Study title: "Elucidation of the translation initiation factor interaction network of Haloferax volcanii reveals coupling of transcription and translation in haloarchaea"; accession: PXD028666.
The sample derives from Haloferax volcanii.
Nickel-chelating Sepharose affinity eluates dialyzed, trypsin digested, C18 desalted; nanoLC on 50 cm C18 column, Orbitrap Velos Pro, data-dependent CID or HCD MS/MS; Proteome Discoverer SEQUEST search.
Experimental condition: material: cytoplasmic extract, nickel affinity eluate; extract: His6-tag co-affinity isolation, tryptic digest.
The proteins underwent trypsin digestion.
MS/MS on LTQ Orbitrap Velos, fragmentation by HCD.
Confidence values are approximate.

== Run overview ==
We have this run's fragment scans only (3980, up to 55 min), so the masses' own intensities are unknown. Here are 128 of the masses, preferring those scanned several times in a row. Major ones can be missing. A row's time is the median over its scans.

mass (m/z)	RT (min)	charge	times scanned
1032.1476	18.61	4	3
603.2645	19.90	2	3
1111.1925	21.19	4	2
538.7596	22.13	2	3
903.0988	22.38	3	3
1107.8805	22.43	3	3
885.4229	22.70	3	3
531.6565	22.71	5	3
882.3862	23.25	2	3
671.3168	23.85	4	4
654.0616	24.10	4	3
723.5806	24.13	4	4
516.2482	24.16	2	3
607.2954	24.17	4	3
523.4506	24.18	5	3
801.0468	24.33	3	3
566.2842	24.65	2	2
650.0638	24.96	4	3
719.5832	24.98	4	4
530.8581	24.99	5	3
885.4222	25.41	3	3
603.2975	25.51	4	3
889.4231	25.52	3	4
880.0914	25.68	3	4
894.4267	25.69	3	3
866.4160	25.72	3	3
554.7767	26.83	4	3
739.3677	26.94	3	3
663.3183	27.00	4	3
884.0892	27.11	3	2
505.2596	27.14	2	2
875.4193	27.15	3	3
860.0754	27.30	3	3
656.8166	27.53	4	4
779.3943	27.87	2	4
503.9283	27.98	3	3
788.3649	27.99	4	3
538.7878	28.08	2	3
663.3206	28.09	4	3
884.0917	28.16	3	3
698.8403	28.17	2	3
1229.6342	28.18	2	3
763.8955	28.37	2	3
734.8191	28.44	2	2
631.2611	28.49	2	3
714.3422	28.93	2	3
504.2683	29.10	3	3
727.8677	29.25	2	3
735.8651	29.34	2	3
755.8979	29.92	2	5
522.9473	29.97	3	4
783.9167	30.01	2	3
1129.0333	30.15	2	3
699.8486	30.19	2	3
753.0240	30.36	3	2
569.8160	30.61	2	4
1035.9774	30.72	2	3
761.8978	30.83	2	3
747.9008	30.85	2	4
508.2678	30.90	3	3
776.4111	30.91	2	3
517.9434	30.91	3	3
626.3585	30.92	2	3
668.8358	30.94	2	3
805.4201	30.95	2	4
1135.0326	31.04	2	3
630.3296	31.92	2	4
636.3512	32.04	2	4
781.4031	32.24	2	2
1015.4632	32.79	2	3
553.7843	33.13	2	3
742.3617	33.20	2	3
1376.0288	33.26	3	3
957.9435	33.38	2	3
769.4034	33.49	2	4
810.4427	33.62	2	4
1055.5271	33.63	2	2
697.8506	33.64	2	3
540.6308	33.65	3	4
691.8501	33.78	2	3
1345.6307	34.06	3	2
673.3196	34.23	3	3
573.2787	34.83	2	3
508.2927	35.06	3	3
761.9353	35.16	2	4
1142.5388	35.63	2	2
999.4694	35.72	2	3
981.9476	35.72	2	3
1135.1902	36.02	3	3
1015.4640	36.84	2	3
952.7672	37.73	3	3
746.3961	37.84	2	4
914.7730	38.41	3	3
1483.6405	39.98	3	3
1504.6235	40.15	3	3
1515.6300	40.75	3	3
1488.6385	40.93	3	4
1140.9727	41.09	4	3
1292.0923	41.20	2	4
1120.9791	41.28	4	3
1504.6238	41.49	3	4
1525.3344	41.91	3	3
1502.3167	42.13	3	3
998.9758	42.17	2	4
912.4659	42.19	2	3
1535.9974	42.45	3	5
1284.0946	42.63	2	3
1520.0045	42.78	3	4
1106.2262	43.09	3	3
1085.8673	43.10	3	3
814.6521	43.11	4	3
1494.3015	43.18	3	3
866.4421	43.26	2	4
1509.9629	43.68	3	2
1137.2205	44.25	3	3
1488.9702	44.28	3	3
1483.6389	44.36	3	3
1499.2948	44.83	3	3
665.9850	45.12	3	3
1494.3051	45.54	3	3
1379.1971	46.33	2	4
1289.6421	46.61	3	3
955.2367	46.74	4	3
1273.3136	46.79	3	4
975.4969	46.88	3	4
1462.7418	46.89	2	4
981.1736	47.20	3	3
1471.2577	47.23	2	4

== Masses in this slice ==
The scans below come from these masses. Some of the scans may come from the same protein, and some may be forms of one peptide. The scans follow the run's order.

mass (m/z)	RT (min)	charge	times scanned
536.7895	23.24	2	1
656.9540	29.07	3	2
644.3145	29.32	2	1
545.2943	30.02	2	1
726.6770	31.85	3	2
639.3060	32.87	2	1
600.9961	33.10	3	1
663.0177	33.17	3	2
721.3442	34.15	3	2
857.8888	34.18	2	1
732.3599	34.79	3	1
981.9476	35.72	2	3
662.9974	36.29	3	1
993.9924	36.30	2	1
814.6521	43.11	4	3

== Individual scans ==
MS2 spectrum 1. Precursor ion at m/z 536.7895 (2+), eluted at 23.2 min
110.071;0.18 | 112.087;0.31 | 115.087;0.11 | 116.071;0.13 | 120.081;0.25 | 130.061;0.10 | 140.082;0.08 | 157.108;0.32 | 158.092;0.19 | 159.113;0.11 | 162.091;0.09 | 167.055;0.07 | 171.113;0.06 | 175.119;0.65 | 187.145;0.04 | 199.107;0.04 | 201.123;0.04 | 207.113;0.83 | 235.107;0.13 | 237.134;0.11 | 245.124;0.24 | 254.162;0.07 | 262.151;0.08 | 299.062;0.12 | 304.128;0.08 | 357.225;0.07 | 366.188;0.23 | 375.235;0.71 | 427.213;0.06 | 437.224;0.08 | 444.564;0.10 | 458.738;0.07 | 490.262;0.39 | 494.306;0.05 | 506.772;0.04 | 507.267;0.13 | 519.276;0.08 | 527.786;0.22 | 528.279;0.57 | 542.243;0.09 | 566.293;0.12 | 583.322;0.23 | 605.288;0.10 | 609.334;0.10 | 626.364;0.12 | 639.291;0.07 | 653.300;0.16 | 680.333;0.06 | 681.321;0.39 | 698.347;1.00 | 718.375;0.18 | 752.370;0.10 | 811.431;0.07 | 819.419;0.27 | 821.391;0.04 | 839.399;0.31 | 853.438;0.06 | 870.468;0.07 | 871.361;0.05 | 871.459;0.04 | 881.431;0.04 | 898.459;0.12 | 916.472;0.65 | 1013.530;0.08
Candidates:
1. RPTLDDISR - secure, 99%
Source protein: Heme-binding protein (JK351_12795, A0A8T5CGM3)
Explained peaks: 112.087 is Imm-R-NH3, 157.108 is y1-H2O+, 158.092 is y1-NH3+, 171.113 is int(PT-CO), 175.119 is y1+, 199.107 is int(PT), 201.123 is int(IS), 237.134 is b2-NH3+, 245.124 is y2-NH3+, 254.162 is b2+, 262.151 is y2+, 357.225 is y3-H2O+, 375.235 is y3+, 458.738 is y8++, 490.262 is y4+, 527.786 is parent-H2O++, 528.279 is parent-NH3++, 542.243 is int(PTLDD), 566.293 is b5-NH3+, 583.322 is b5+, 605.288 is y5+, 680.333 is b6-H2O+, 681.321 is b6-NH3+, 698.347 is b6+, 718.375 is y6+, 811.431 is b7+, 819.419 is y7+, 870.468 is a8+, 881.431 is b8-NH3+, 898.459 is b8+, 916.472 is y8+

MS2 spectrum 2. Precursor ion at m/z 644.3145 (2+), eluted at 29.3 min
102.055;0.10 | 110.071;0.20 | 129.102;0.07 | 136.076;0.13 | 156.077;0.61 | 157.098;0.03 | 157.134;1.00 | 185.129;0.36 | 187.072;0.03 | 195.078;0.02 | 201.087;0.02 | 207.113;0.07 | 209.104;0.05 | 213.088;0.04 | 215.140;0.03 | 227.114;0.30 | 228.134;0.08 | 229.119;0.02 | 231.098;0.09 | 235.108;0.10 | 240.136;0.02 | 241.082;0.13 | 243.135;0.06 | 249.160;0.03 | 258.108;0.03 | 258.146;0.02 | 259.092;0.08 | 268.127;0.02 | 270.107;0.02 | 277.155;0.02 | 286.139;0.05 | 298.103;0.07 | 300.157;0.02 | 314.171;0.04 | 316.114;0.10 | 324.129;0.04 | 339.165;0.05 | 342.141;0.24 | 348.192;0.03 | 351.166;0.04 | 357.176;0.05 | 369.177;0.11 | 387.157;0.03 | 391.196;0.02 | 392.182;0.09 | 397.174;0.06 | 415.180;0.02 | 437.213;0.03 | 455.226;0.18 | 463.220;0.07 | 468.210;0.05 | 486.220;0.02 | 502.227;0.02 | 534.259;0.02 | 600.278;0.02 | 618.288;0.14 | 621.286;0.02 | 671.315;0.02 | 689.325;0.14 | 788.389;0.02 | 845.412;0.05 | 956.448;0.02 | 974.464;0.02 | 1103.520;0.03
Candidates:
1. AIEEGVAYLDAH - secure, 99%
Source protein: Heme-binding protein (JK351_12795, A0A8T5CGM3)
Explained peaks: 102.055 is Imm-E, 110.071 is Imm-H, 129.102 is int(GV-CO), 136.076 is Imm-Y, 156.077 is y1+, 157.098 is int(GV), 157.134 is a2+, 185.129 is b2+, 187.072 is int(EG), 207.113 is int(AY-CO), 209.104 is y2-H2O+, 215.140 is int(IE-CO), 227.114 is y2+, 228.134 is int(GVA), 229.119 is int(LD), 231.098 is int(EE-CO), 235.108 is int(AY), 241.082 is int(EE-H2O), 243.135 is int(IE), 249.160 is int(YL-CO), 259.092 is int(EE), 268.127 is int(EGV-H2O), 277.155 is int(YL), 286.139 is int(EGV), 298.103 is int(EEG-H2O), 300.157 is int(LDA), 314.171 is b3+, 316.114 is int(EEG), 324.129 is y3-H2O+, 342.141 is y3+, 348.192 is int(AYL), 357.176 is int(EGVA), 391.196 is int(GVAY), 392.182 is int(YLD), 415.180 is int(EEGV), 437.213 is y4-H2O+, 455.226 is y4+, 463.220 is int(AYLD), 600.278 is y5-H2O+, 618.288 is y5+, 671.315 is y6-H2O+, 689.325 is y6+, 788.389 is y7+, 845.412 is y8+, 956.448 is y9-H2O+, 974.464 is y9+

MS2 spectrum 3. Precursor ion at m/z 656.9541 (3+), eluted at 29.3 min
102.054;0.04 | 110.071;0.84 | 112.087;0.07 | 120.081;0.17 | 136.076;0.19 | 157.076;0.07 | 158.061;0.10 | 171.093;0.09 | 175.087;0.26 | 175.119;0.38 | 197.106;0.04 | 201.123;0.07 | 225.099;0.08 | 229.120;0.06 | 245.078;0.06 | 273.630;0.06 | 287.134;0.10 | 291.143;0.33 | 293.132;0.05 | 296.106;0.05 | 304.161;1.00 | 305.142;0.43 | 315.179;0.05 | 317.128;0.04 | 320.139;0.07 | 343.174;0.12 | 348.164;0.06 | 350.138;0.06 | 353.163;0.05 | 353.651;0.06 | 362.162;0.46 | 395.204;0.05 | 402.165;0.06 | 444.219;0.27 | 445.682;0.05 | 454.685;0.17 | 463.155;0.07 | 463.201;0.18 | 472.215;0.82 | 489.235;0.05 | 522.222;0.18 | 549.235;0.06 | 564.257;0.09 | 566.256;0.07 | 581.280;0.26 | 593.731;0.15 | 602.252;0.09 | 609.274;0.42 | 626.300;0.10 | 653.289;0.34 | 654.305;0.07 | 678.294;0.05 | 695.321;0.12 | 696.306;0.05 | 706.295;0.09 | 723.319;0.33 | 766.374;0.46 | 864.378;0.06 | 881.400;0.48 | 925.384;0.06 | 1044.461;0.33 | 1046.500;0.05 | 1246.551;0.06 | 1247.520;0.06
Candidates:
1. RGEEHNW[Oxidation]YDLSFDER - probable, 90%
Source protein: Heme-binding protein (JK351_12795, A0A8T5CGM3)
Explained peaks: 102.054 is Imm-E, 110.071 is Imm-H, 112.087 is Imm-R-NH3, 120.081 is Imm-F, 136.076 is Imm-Y, 175.119 is y1+, 197.106 is b2-NH3+, 201.123 is int(LS), 229.120 is int(DL), 245.078 is int(DE), 287.134 is y2-NH3+, 304.161 is y2+, 305.142 is b5++, 315.179 is a3+, 343.174 is b3+, 350.138 is int(SFD), 353.651 is b6-NH3++, 362.162 is b6++, 402.165 is y3-NH3+, 444.219 is a4+, 454.685 is b7-NH3++, 463.201 is b7++, 472.215 is b4+, 549.235 is y4-NH3+, 566.256 is y4+, 581.280 is a5+, 593.731 is b9-NH3++, 602.252 is b9++, 609.274 is b5+, 653.289 is y5+, 695.321 is a6+, 706.295 is b6-NH3+, 723.319 is b6+, 766.374 is y6+, 864.378 is y7-NH3+, 881.400 is y7+, 925.384 is b7+, 1044.461 is y8+, 1246.551 is y9+

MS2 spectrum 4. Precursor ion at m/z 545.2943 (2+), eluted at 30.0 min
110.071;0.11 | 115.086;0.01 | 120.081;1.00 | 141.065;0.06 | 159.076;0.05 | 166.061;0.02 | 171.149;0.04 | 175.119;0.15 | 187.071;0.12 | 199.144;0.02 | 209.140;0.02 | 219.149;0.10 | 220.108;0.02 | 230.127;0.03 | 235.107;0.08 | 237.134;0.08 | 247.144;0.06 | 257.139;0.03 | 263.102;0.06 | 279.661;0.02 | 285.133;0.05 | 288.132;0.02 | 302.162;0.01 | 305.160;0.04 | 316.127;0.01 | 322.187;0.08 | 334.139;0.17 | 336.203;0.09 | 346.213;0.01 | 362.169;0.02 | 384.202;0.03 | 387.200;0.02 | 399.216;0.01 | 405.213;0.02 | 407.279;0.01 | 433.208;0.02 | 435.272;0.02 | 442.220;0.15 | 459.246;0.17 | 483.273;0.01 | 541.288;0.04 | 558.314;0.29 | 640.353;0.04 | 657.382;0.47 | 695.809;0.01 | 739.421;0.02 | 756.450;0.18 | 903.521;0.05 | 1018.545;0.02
Candidates:
1. ADFVVVHFR - secure, 99%
Source protein: Heme-binding protein (JK351_12795, A0A8T5CGM3)
Explained peaks: 110.071 is Imm-H, 120.081 is Imm-F, 159.076 is a2+, 171.149 is int(VV-CO), 175.119 is y1+, 187.071 is b2+, 199.144 is int(VV), 209.140 is int(VH-CO), 219.149 is int(FV-CO), 235.107 is int(DF-CO), 237.134 is int(VH), 247.144 is int(FV), 257.139 is int(HF-CO), 263.102 is int(DF), 279.661 is y4++, 285.133 is int(HF), 305.160 is y2-NH3+, 316.127 is b3-H2O+, 322.187 is y2+, 334.139 is b3+, 336.203 is int(VVH), 346.213 is int(FVV), 362.169 is int(DFV), 384.202 is int(VHF), 405.213 is a4+, 433.208 is b4+, 435.272 is int(VVVH), 442.220 is y3-NH3+, 459.246 is y3+, 483.273 is int(VVHF), 541.288 is y4-NH3+, 558.314 is y4+, 640.353 is y5-NH3+, 657.382 is y5+, 739.421 is y6-NH3+, 756.450 is y6+, 903.521 is y7+, 1018.545 is y8+

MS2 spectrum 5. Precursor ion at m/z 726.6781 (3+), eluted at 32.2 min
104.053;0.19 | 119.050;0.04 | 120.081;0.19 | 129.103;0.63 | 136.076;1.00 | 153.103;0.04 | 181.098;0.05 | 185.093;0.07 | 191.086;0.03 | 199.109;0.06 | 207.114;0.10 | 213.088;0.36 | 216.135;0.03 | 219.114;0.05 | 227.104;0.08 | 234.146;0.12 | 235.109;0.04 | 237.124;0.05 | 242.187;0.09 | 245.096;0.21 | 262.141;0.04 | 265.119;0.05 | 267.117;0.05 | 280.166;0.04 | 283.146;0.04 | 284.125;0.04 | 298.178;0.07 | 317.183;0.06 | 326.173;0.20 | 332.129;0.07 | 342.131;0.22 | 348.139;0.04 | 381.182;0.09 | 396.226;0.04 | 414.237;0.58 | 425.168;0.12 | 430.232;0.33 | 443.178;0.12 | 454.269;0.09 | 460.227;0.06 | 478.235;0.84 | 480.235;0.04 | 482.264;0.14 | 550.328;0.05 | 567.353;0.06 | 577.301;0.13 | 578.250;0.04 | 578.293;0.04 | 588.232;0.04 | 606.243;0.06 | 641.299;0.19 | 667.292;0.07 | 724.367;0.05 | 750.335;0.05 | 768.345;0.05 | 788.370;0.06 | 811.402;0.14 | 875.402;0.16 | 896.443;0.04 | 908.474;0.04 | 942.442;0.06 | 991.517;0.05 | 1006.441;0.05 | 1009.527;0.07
Candidates:
1. LKPDIPEDTYMSFYPM[Oxidation]SK - secure, 99%
Source protein: Heme-binding protein (JK351_12795, A0A8T5CGM3)
Explained peaks: 104.053 is Imm-M, 120.081 is Imm-F, 129.103 is y1-H2O+, 136.076 is Imm-Y, 185.093 is int(PD-CO), 199.109 is int(PE-CO), 207.114 is int(SF-CO), 213.088 is int(PD), 216.135 is y2-H2O+, 227.104 is int(PE), 234.146 is y2+, 235.109 is int(SF), 237.124 is int(TY-CO), 242.187 is b2+, 245.096 is int(PM[Oxidation]), 265.119 is int(TY), 317.183 is y3-CH4SO+, 326.173 is int(PDI), 332.129 is int(PM[Oxidation]S), 342.131 is int(PED), 381.182 is y3+, 414.237 is y4-CH4SO+, 443.178 is int(PEDT), 454.269 is b4+, 460.227 is y4-H2O+, 478.235 is y4+, 550.328 is b5-NH3+, 567.353 is b5+, 577.301 is y5-CH4SO+, 606.243 is int(PEDTY), 641.299 is y5+, 667.292 is int(PDIPED), 724.367 is y6-CH4SO+, 788.370 is y6+, 811.402 is y7-CH4SO+, 875.402 is y7+, 908.474 is b8+, 942.442 is y8-CH4SO+, 991.517 is b9-H2O+, 1006.441 is y8+, 1009.527 is b9+

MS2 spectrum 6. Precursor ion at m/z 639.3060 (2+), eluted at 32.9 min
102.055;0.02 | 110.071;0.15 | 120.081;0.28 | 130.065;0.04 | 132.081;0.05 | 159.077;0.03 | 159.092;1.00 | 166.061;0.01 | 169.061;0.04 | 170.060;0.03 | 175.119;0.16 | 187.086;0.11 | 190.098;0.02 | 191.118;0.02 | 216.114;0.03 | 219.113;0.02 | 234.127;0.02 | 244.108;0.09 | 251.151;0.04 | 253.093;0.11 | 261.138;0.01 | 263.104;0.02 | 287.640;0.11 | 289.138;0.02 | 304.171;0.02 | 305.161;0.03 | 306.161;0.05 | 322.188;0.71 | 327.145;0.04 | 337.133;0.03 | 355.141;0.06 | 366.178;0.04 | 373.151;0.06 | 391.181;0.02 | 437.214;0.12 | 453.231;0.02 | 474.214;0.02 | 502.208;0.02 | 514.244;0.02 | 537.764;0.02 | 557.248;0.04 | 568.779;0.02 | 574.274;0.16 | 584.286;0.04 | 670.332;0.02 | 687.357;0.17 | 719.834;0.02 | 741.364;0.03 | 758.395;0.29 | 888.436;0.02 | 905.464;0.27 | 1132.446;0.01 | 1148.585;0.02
Candidates:
1. EGWFALHDFR - secure, 99%
Source protein: Heme-binding protein (JK351_12795, A0A8T5CGM3)
Explained peaks: 102.055 is a1+, 110.071 is Imm-H, 120.081 is Imm-F, 159.077 is a2+, 159.092 is Imm-W, 169.061 is b2-H2O+, 175.119 is y1+, 191.118 is int(FA-CO), 216.114 is int(GW-CO), 219.113 is int(FA), 244.108 is int(GW), 251.151 is int(LH), 253.093 is int(HD), 263.104 is int(DF), 305.161 is y2-NH3+, 322.188 is y2+, 355.141 is b3-H2O+, 366.178 is int(LHD), 373.151 is b3+, 437.214 is y3+, 453.231 is y7++, 502.208 is b4-H2O+, 537.764 is y8-NH3++, 557.248 is y4-NH3+, 574.274 is y4+, 670.332 is y5-NH3+, 687.357 is y5+, 741.364 is y6-NH3+, 758.395 is y6+, 888.436 is y7-NH3+, 905.464 is y7+

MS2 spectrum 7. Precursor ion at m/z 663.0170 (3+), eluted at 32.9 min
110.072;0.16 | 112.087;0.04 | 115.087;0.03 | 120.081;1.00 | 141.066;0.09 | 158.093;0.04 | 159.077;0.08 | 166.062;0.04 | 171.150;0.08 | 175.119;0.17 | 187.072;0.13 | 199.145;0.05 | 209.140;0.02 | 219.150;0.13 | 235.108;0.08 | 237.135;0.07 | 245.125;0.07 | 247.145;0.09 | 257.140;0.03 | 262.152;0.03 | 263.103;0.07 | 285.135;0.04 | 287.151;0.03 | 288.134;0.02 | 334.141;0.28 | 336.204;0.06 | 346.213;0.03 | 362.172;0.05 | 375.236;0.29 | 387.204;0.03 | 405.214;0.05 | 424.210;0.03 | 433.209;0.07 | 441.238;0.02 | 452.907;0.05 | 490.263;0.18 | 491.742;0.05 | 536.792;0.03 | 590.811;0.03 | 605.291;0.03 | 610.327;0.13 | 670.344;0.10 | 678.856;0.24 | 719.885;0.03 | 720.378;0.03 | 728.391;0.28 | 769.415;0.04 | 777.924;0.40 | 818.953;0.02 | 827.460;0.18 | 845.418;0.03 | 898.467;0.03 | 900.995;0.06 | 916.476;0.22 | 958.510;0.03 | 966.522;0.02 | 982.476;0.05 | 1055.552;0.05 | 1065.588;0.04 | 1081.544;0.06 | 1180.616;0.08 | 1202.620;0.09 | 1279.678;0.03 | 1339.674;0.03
Against scan 4, this peptide measures about 897.46 Da heavier. The peaks in common include scan 4's b2+, b3+, b4+ and y1+. Moved by the same mass, divided by the ion's charge: that scan's y4++ to 728.391 (y12++ here).
Candidates:
1. ADFVVVHFRPTLDDISR - secure, 99%
Source protein: Heme-binding protein (JK351_12795, A0A8T5CGM3)
Explained peaks: 110.072 is Imm-H, 112.087 is Imm-R-NH3, 120.081 is Imm-F, 158.093 is y1-NH3+, 159.077 is a2+, 171.150 is int(VV-CO), 175.119 is y1+, 187.072 is b2+, 199.145 is int(VV), 209.140 is int(VH-CO), 219.150 is int(FV-CO), 235.108 is int(DF-CO), 237.135 is int(VH), 245.125 is y2-NH3+, 247.145 is int(FV), 257.140 is int(HF-CO), 262.152 is y2+, 263.103 is int(DF), 285.135 is int(HF), 334.141 is b3+, 336.204 is int(VVH), 346.213 is int(FVV), 362.172 is int(DFV), 375.236 is y3+, 405.214 is a4+, 433.209 is b4+, 441.238 is int(HFR), 490.263 is y4+, 536.792 is y9++, 605.291 is y5+, 610.327 is y10++, 670.344 is y11-NH3++, 678.856 is y11++, 728.391 is y12++, 769.415 is y13-NH3++, 777.924 is y13++, 818.953 is y14-NH3++, 827.460 is y14++, 898.467 is y8-H2O+, 900.995 is y15++, 916.476 is y8+, 958.510 is y16++, 1055.552 is y9-NH3+, 1202.620 is y10-NH3+, 1339.674 is y11-NH3+

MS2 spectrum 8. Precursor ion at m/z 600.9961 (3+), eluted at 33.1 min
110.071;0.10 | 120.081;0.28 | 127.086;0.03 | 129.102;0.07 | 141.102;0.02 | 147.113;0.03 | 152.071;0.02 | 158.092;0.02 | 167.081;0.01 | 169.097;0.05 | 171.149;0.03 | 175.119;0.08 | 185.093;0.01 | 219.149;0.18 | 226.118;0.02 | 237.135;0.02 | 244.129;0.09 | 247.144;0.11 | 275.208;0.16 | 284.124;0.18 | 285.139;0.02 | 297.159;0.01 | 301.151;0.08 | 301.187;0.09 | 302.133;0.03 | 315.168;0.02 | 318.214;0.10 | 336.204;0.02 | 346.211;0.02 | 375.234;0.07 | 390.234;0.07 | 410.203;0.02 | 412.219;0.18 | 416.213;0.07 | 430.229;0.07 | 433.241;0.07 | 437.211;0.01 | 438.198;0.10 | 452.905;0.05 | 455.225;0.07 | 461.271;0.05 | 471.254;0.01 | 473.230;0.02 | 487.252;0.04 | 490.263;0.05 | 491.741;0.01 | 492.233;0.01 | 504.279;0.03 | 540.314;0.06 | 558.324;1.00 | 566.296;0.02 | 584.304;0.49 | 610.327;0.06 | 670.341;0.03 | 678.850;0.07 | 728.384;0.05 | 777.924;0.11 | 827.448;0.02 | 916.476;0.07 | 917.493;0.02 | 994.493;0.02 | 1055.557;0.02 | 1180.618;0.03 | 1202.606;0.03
Compared with scan 7, the neutral mass is about 186.06 Da lighter. Recurring here: scan 7's y3+, y4+, y8+, y10++, y11++, y12++, y13++ and y14++. Moved by the same mass: scan 7's b4+ to 247.144 (b2+ here).
Candidates:
1. FVVVHFRPTLDDISR - secure, 99%
Source protein: Heme-binding protein (JK351_12795, A0A8T5CGM3)
Explained peaks: 110.071 is Imm-H, 120.081 is Imm-F, 158.092 is y1-NH3+, 175.119 is y1+, 219.149 is a2+, 247.144 is b2+, 318.214 is a3+, 336.204 is int(VVH), 346.211 is b3+, 375.234 is y3+, 473.230 is y4-NH3+, 490.263 is y4+, 610.327 is y10++, 670.341 is y11-NH3++, 678.850 is y11++, 728.384 is y12++, 777.924 is y13++, 827.448 is y14++, 916.476 is y8+, 1055.557 is y9-NH3+, 1202.606 is y10-NH3+

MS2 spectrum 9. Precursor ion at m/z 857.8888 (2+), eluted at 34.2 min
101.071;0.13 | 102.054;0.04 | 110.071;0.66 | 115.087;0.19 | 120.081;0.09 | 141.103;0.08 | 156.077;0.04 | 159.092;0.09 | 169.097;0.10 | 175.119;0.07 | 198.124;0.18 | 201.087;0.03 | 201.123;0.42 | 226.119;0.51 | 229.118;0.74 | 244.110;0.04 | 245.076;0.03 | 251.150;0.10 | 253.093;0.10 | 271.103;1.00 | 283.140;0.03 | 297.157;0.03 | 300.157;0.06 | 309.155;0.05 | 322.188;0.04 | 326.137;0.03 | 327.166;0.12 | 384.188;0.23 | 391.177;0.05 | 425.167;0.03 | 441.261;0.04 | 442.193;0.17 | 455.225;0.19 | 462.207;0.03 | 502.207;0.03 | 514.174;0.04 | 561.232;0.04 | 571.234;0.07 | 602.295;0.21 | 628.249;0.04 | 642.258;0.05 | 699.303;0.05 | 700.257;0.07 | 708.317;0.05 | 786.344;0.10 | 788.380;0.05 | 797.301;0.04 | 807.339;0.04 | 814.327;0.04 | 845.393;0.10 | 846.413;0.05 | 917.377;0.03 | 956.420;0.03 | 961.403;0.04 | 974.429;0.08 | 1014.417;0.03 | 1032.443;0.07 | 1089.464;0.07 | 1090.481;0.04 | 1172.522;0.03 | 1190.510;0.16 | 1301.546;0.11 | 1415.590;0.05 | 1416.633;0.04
Candidates:
1. VEAPQTDEGWFALHD - secure, 99%
Source protein: Heme-binding protein (JK351_12795, A0A8T5CGM3)
Explained peaks: 101.071 is Imm-Q, 102.054 is Imm-E, 110.071 is Imm-H, 120.081 is Imm-F, 141.103 is int(AP-CO), 159.092 is Imm-W, 169.097 is int(AP), 198.124 is int(PQ-CO), 201.087 is int(EA), 201.123 is a2+, 226.119 is int(PQ), 229.118 is b2+, 244.110 is int(GW), 245.076 is int(DE), 251.150 is int(LH), 253.093 is y2-H2O+, 271.103 is y2+, 297.157 is int(APQ), 300.157 is b3+, 309.155 is int(PQT-H2O), 322.188 is int(ALH), 327.166 is int(PQT), 384.188 is y3+, 391.177 is int(GWF), 442.193 is int(PQTD), 455.225 is y4+, 571.234 is int(PQTDE), 602.295 is y5+, 699.303 is y12-H2O++, 708.317 is y12++, 845.393 is y7+, 956.420 is y8-H2O+, 974.429 is y8+, 1089.464 is y9+, 1190.510 is y10+, 1301.546 is y11-NH3+

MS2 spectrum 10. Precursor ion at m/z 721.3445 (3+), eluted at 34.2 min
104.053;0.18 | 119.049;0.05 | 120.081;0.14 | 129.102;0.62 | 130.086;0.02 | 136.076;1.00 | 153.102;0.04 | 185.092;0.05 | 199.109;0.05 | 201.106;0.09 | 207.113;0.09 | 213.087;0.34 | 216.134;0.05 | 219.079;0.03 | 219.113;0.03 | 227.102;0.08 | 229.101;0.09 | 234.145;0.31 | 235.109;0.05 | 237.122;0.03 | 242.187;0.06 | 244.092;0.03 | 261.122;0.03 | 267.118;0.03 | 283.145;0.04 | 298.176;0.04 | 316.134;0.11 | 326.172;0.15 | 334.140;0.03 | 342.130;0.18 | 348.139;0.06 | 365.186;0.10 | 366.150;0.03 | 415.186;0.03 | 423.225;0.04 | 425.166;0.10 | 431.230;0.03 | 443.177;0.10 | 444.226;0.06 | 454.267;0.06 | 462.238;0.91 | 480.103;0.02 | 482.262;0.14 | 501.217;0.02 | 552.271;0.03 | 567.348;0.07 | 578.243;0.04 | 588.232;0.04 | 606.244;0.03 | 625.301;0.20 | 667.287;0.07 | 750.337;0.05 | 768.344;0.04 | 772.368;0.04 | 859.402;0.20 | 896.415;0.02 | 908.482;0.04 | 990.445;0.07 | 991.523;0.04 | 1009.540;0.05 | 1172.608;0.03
Relative to scan 5, the neutral mass is about 16.00 Da lighter. Recurring here: scan 5's b2+, b4+, b5+, b8+ and y2+. Moved by the same mass: scan 5's y3+ to 365.186, y4+ to 462.238, y5+ to 625.301, y6+ to 772.368, y7+ to 859.402.
Candidates:
1. LKPDIPEDTYMSFYPMSK - secure, 99%
Source protein: Heme-binding protein (JK351_12795, A0A8T5CGM3)
Explained peaks: 104.053 is Imm-M, 120.081 is Imm-F, 129.102 is y1-H2O+, 130.086 is y1-NH3+, 136.076 is Imm-Y, 185.092 is int(PD-CO), 199.109 is int(PE-CO), 201.106 is int(PM-CO), 207.113 is int(SF-CO), 213.087 is int(PD), 216.134 is y2-H2O+, 219.079 is int(MS), 227.102 is int(PE), 229.101 is int(PM), 234.145 is y2+, 235.109 is int(SF), 242.187 is b2+, 261.122 is int(YP), 316.134 is int(PMS), 326.172 is int(PDI), 342.130 is int(PED), 348.139 is int(MSF-H2O), 365.186 is y3+, 366.150 is int(MSF), 423.225 is int(PDIP), 443.177 is int(PEDT), 444.226 is y4-H2O+, 454.267 is b4+, 462.238 is y4+, 552.271 is int(PDIPE), 567.348 is b5+, 606.244 is int(PEDTY), 625.301 is y5+, 772.368 is y6+, 859.402 is y7+, 908.482 is b8+, 990.445 is y8+

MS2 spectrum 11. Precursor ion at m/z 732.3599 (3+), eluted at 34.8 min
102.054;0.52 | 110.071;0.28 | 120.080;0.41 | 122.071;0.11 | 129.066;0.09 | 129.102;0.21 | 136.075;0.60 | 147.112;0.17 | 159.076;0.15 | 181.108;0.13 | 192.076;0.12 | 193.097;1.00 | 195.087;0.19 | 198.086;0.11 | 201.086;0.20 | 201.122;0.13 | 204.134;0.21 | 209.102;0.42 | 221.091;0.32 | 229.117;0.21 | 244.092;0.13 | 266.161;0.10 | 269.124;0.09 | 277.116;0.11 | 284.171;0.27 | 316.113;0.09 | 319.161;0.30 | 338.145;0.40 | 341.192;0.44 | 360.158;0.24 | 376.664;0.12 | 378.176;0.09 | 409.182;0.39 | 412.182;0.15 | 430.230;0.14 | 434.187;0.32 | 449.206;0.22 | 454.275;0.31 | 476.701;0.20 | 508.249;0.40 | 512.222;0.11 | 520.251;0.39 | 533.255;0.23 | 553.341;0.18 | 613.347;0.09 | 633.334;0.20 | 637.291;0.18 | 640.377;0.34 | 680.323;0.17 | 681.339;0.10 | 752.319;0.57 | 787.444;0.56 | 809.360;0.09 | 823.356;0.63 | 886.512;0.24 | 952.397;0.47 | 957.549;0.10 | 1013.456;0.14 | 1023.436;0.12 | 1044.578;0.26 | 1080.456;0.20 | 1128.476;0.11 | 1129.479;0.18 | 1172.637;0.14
Candidates:
1. AHEAVEDAEAGASAVFSVLGHK - secure, 99%
Source protein: Heme-binding protein (JK351_12795, A0A8T5CGM3)
Explained peaks: 102.054 is Imm-E, 110.071 is Imm-H, 120.080 is Imm-F, 129.066 is int(AG), 129.102 is y1-H2O+, 147.112 is y1+, 159.076 is int(AS), 181.108 is a2+, 195.087 is int(GH), 201.086 is int(EA), 201.122 is int(VE-CO), 209.102 is b2+, 229.117 is int(VE), 266.161 is y2-H2O+, 284.171 is y2+, 316.113 is int(EDA), 338.145 is b3+, 341.192 is y3+, 376.664 is b7++, 409.182 is b4+, 412.182 is b8++, 454.275 is y4+, 476.701 is b9++, 508.249 is b5+, 512.222 is b10++, 553.341 is y5+, 637.291 is b6+, 640.377 is y6+, 752.319 is b7+, 787.444 is y7+, 823.356 is b8+, 886.512 is y8+, 952.397 is b9+, 957.549 is y9+, 1023.436 is b10+, 1044.578 is y10+, 1080.456 is b11+, 1172.637 is y12+

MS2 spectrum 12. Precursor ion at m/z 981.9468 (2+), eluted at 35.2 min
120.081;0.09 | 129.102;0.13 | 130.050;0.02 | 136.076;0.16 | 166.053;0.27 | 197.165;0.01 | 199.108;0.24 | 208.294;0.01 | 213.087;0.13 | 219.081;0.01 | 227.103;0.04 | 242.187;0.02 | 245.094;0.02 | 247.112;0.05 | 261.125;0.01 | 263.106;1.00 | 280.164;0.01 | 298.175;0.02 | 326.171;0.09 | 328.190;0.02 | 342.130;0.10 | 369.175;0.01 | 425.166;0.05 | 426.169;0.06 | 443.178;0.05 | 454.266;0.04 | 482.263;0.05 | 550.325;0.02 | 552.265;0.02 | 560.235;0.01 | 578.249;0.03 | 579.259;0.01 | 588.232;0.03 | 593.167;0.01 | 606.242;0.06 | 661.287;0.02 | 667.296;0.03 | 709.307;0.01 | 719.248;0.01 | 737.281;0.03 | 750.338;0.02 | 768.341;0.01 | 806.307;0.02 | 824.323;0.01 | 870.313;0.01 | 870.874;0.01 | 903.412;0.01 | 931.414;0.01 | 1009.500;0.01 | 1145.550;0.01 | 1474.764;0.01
Against scan 5, the neutral mass is about 215.13 Da lighter. Shared peaks include that scan's b2+ and b4+. Shifted by that mass: that scan's y3+ to 166.053 (y1+ here), y4+ to 263.106 (y2+ here), y5+ to 426.169 (y3+ here).
Candidates:
1. LKPDIPEDTYMSFYPM[Oxidation] - probable, 85%
Source protein: Heme-binding protein (JK351_12795, A0A8T5CGM3)
Explained peaks: 120.081 is Imm-F, 136.076 is Imm-Y, 166.053 is y1+, 199.108 is y2-CH4SO+, 213.087 is int(PD), 219.081 is int(MS), 227.103 is int(PE), 242.187 is b2+, 245.094 is y2-H2O+, 261.125 is int(YP), 263.106 is y2+, 326.171 is int(PDI), 342.130 is int(PED), 426.169 is y3+, 443.178 is int(PEDT), 454.266 is b4+, 550.325 is b5-NH3+, 552.265 is int(PDIPE), 606.242 is int(PEDTY), 667.296 is int(PDIPED), 737.281 is int(PEDTYM)

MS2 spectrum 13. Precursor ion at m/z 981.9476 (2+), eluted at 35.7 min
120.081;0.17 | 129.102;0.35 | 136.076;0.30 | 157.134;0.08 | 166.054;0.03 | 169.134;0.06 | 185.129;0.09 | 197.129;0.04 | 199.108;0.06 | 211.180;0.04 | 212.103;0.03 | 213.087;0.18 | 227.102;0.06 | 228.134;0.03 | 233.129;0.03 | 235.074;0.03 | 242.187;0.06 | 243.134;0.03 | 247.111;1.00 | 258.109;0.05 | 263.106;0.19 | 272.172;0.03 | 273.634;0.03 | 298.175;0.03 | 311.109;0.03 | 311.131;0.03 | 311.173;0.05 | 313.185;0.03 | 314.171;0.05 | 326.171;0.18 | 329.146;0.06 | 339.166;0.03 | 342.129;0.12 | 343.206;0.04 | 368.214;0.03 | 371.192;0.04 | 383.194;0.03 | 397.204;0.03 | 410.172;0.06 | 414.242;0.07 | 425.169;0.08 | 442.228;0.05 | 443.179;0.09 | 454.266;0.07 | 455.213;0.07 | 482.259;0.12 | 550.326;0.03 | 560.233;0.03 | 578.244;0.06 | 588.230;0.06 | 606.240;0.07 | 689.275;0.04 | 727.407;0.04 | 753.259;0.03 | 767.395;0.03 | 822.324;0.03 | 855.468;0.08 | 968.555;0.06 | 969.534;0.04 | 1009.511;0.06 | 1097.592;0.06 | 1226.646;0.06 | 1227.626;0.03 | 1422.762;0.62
Against scan 5, the neutral mass is about 215.13 Da lighter. Recurring here: that scan's b2+, b4+ and b9+.
Candidates:
1. LKPDIPEDTYM[Oxidation]SFYPM - uncertain, 55%
Source protein: Heme-binding protein (JK351_12795, A0A8T5CGM3), if the peptide is right
Explained peaks: 120.081 is Imm-F, 136.076 is Imm-Y, 242.187 is b2+, 247.111 is y2+, 326.171 is int(PDI), 342.129 is int(PED), 410.172 is y3+, 443.179 is int(PEDT), 454.266 is b4+, 455.213 is int(DIPE), 550.326 is b5-NH3+, 606.240 is int(PEDTY), 1009.511 is b9+

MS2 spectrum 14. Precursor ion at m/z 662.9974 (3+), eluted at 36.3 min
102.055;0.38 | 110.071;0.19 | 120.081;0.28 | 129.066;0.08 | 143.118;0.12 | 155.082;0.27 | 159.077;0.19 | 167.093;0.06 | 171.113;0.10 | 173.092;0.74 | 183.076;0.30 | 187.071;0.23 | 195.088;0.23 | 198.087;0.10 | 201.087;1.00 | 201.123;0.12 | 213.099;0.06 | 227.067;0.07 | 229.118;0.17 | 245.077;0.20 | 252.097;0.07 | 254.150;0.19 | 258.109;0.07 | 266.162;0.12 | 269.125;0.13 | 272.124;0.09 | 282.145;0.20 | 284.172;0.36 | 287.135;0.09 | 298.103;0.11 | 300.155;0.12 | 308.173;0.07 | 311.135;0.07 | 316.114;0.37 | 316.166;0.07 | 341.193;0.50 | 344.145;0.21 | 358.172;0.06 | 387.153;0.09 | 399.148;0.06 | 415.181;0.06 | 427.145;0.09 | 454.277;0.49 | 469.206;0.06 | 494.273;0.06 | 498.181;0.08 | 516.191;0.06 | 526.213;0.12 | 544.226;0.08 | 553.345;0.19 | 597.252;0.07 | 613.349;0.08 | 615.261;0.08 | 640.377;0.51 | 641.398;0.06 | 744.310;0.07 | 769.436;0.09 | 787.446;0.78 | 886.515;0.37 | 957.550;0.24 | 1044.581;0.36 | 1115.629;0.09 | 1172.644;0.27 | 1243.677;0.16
Against scan 11, this peptide measures about 208.09 Da lighter. Shared peaks include that scan's y4+, y5+, y6+, y7+, y8+, y9+, y10+ and y12+. Shifted by that mass: that scan's b5+ to 300.155 (b3+ here), b7+ to 544.226 (b5+ here), b8+ to 615.261 (b6+ here), b9+ to 744.310 (b7+ here).
Candidates:
1. EAVEDAEAGASAVFSVLGHK - secure, 99%
Source protein: Heme-binding protein (JK351_12795, A0A8T5CGM3)
Explained peaks: 102.055 is a1+, 110.071 is Imm-H, 120.081 is Imm-F, 129.066 is int(AG), 143.118 is int(AV-CO), 159.077 is int(AS), 167.093 is int(GH-CO), 171.113 is int(AV), 173.092 is a2+, 183.076 is b2-H2O+, 187.071 is int(DA), 195.088 is int(GH), 201.087 is b2+, 201.123 is int(VE-CO), 227.067 is int(ED-H2O), 229.118 is int(VE), 245.077 is int(ED), 258.109 is int(EAG), 266.162 is y2-H2O+, 272.124 is int(AEA), 282.145 is b3-H2O+, 284.172 is y2+, 287.135 is int(AGAS), 298.103 is int(EDA-H2O), 300.155 is b3+, 308.173 is int(LGH), 316.114 is int(EDA), 341.193 is y3+, 344.145 is int(VED), 387.153 is int(DAEA), 415.181 is int(AVED), 454.277 is y4+, 526.213 is b5-H2O+, 544.226 is b5+, 553.345 is y5+, 597.252 is b6-H2O+, 615.261 is b6+, 640.377 is y6+, 744.310 is b7+, 769.436 is y7-H2O+, 787.446 is y7+, 886.515 is y8+, 957.550 is y9+, 1044.581 is y10+, 1115.629 is y11+, 1172.644 is y12+, 1243.677 is y13+

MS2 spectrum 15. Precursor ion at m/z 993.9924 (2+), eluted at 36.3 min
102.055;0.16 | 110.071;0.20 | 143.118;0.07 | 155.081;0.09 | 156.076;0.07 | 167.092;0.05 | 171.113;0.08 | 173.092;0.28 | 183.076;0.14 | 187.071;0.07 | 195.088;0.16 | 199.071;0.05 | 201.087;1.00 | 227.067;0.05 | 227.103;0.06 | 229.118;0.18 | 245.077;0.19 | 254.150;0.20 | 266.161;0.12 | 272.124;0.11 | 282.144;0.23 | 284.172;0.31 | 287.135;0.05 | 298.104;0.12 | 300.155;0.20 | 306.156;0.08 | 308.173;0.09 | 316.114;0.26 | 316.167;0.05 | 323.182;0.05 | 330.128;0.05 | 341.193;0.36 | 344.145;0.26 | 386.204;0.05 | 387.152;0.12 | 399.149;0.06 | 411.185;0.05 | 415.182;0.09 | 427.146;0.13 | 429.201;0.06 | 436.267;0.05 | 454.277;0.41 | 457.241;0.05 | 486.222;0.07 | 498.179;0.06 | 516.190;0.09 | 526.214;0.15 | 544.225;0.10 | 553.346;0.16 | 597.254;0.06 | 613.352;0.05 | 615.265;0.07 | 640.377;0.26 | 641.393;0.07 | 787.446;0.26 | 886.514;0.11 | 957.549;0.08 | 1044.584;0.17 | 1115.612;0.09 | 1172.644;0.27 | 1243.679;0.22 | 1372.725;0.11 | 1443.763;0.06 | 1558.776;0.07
Same neutral mass as scan 14, in a different charge state and at about the same time. Shared peaks include scan 14's y6+, y7+, y8+, y9+, y10+, y11+, y12+ and y13+.
Candidates:
1. EAVEDAEAGASAVFSVLGHK - secure, 99%
Source protein: Heme-binding protein (JK351_12795, A0A8T5CGM3)
Explained peaks: 102.055 is a1+, 110.071 is Imm-H, 143.118 is int(AV-CO), 167.092 is int(GH-CO), 171.113 is int(AV), 173.092 is a2+, 183.076 is b2-H2O+, 187.071 is int(DA), 195.088 is int(GH), 201.087 is b2+, 227.067 is int(ED-H2O), 229.118 is int(VE), 245.077 is int(ED), 266.161 is y2-H2O+, 272.124 is int(AEA), 282.144 is b3-H2O+, 284.172 is y2+, 287.135 is int(AGAS), 298.104 is int(EDA-H2O), 300.155 is b3+, 308.173 is int(LGH), 316.114 is int(EDA), 323.182 is y3-H2O+, 341.193 is y3+, 344.145 is int(VED), 387.152 is int(DAEA), 411.185 is b4-H2O+, 415.182 is int(AVED), 429.201 is b4+, 436.267 is y4-H2O+, 454.277 is y4+, 526.214 is b5-H2O+, 544.225 is b5+, 553.346 is y5+, 597.254 is b6-H2O+, 615.265 is b6+, 640.377 is y6+, 787.446 is y7+, 886.514 is y8+, 957.549 is y9+, 1044.584 is y10+, 1115.612 is y11+, 1172.644 is y12+, 1243.679 is y13+, 1372.725 is y14+, 1443.763 is y15+, 1558.776 is y16+

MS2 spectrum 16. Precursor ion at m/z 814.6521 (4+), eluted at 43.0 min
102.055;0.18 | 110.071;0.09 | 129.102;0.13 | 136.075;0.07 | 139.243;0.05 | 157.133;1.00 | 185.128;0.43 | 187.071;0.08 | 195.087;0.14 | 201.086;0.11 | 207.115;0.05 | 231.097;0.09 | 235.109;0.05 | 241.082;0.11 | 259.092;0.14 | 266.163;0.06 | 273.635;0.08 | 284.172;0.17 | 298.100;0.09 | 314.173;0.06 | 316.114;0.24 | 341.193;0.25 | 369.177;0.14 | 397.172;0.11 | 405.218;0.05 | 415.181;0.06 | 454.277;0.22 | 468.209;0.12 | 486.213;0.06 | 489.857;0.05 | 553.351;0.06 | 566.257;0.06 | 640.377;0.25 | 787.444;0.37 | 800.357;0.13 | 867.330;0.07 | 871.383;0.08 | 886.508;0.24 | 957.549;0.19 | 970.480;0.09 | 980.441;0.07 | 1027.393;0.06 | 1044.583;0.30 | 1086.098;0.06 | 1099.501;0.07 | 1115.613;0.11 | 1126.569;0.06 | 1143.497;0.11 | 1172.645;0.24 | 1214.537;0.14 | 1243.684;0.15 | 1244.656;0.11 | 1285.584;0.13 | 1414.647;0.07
Relative to scan 11, this peptide measures about 1060.52 Da heavier. Shared peaks include that scan's y4+, y5+, y6+, y7+, y8+, y9+, y10+ and y12+.
Candidates:
1. AIEEGVAYLDAHEAVEDAEAGASAVFSVLGHK - probable, 90%
Source protein: Heme-binding protein (JK351_12795, A0A8T5CGM3)
Explained peaks: 102.055 is Imm-E, 110.071 is Imm-H, 129.102 is y1-H2O+, 136.075 is Imm-Y, 157.133 is a2+, 185.128 is b2+, 187.071 is int(EG), 195.087 is int(GH), 201.086 is int(EA), 207.115 is int(AY-CO), 231.097 is int(EE-CO), 235.109 is int(AY), 241.082 is int(EE-H2O), 259.092 is int(EE), 266.163 is y2-H2O+, 284.172 is y2+, 314.173 is b3+, 316.114 is int(EEG), 341.193 is y3+, 415.181 is int(EEGV), 454.277 is y4+, 553.351 is y5+, 640.377 is y6+, 787.444 is y7+, 886.508 is y8+, 957.549 is y9+, 1044.583 is y10+, 1115.613 is y11+, 1172.645 is y12+, 1243.684 is y13+

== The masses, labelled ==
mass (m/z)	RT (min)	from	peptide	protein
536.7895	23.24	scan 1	RPTLDDISR	Heme-binding protein (A0A8T5CGM3)
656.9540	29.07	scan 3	RGEEHNW[Oxidation]YDLSFDER	Heme-binding protein (A0A8T5CGM3)
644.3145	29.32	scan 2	AIEEGVAYLDAH	Heme-binding protein (A0A8T5CGM3)
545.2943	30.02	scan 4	ADFVVVHFR	Heme-binding protein (A0A8T5CGM3)
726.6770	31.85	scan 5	LKPDIPEDTYMSFYPM[Oxidation]SK	Heme-binding protein (A0A8T5CGM3)
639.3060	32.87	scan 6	EGWFALHDFR	Heme-binding protein (A0A8T5CGM3)
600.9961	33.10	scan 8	FVVVHFRPTLDDISR	Heme-binding protein (A0A8T5CGM3)
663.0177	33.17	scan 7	ADFVVVHFRPTLDDISR	Heme-binding protein (A0A8T5CGM3)
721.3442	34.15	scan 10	LKPDIPEDTYMSFYPMSK	Heme-binding protein (A0A8T5CGM3)
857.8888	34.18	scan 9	VEAPQTDEGWFALHD	Heme-binding protein (A0A8T5CGM3)
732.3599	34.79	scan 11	AHEAVEDAEAGASAVFSVLGHK	Heme-binding protein (A0A8T5CGM3)
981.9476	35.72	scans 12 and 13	LKPDIPEDTYMSFYPM[Oxidation]	Heme-binding protein (A0A8T5CGM3)
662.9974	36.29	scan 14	EAVEDAEAGASAVFSVLGHK	Heme-binding protein (A0A8T5CGM3)
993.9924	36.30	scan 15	EAVEDAEAGASAVFSVLGHK	Heme-binding protein (A0A8T5CGM3)
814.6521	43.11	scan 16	AIEEGVAYLDAHEAVEDAEAGASAVFSVLGHK	Heme-binding protein (A0A8T5CGM3)

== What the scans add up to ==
- Scans 1, 2, 3, 4, 5, 6, 7, 8, 9, 10, 11, 12, 14, 15 and 16: 13 peptides of Heme-binding protein (JK351_12795, A0A8T5CGM3). These scans cover residues 2-18, 36-84, 138-155 and 157-171 of its 501 residues. Scan 13 may belong here too.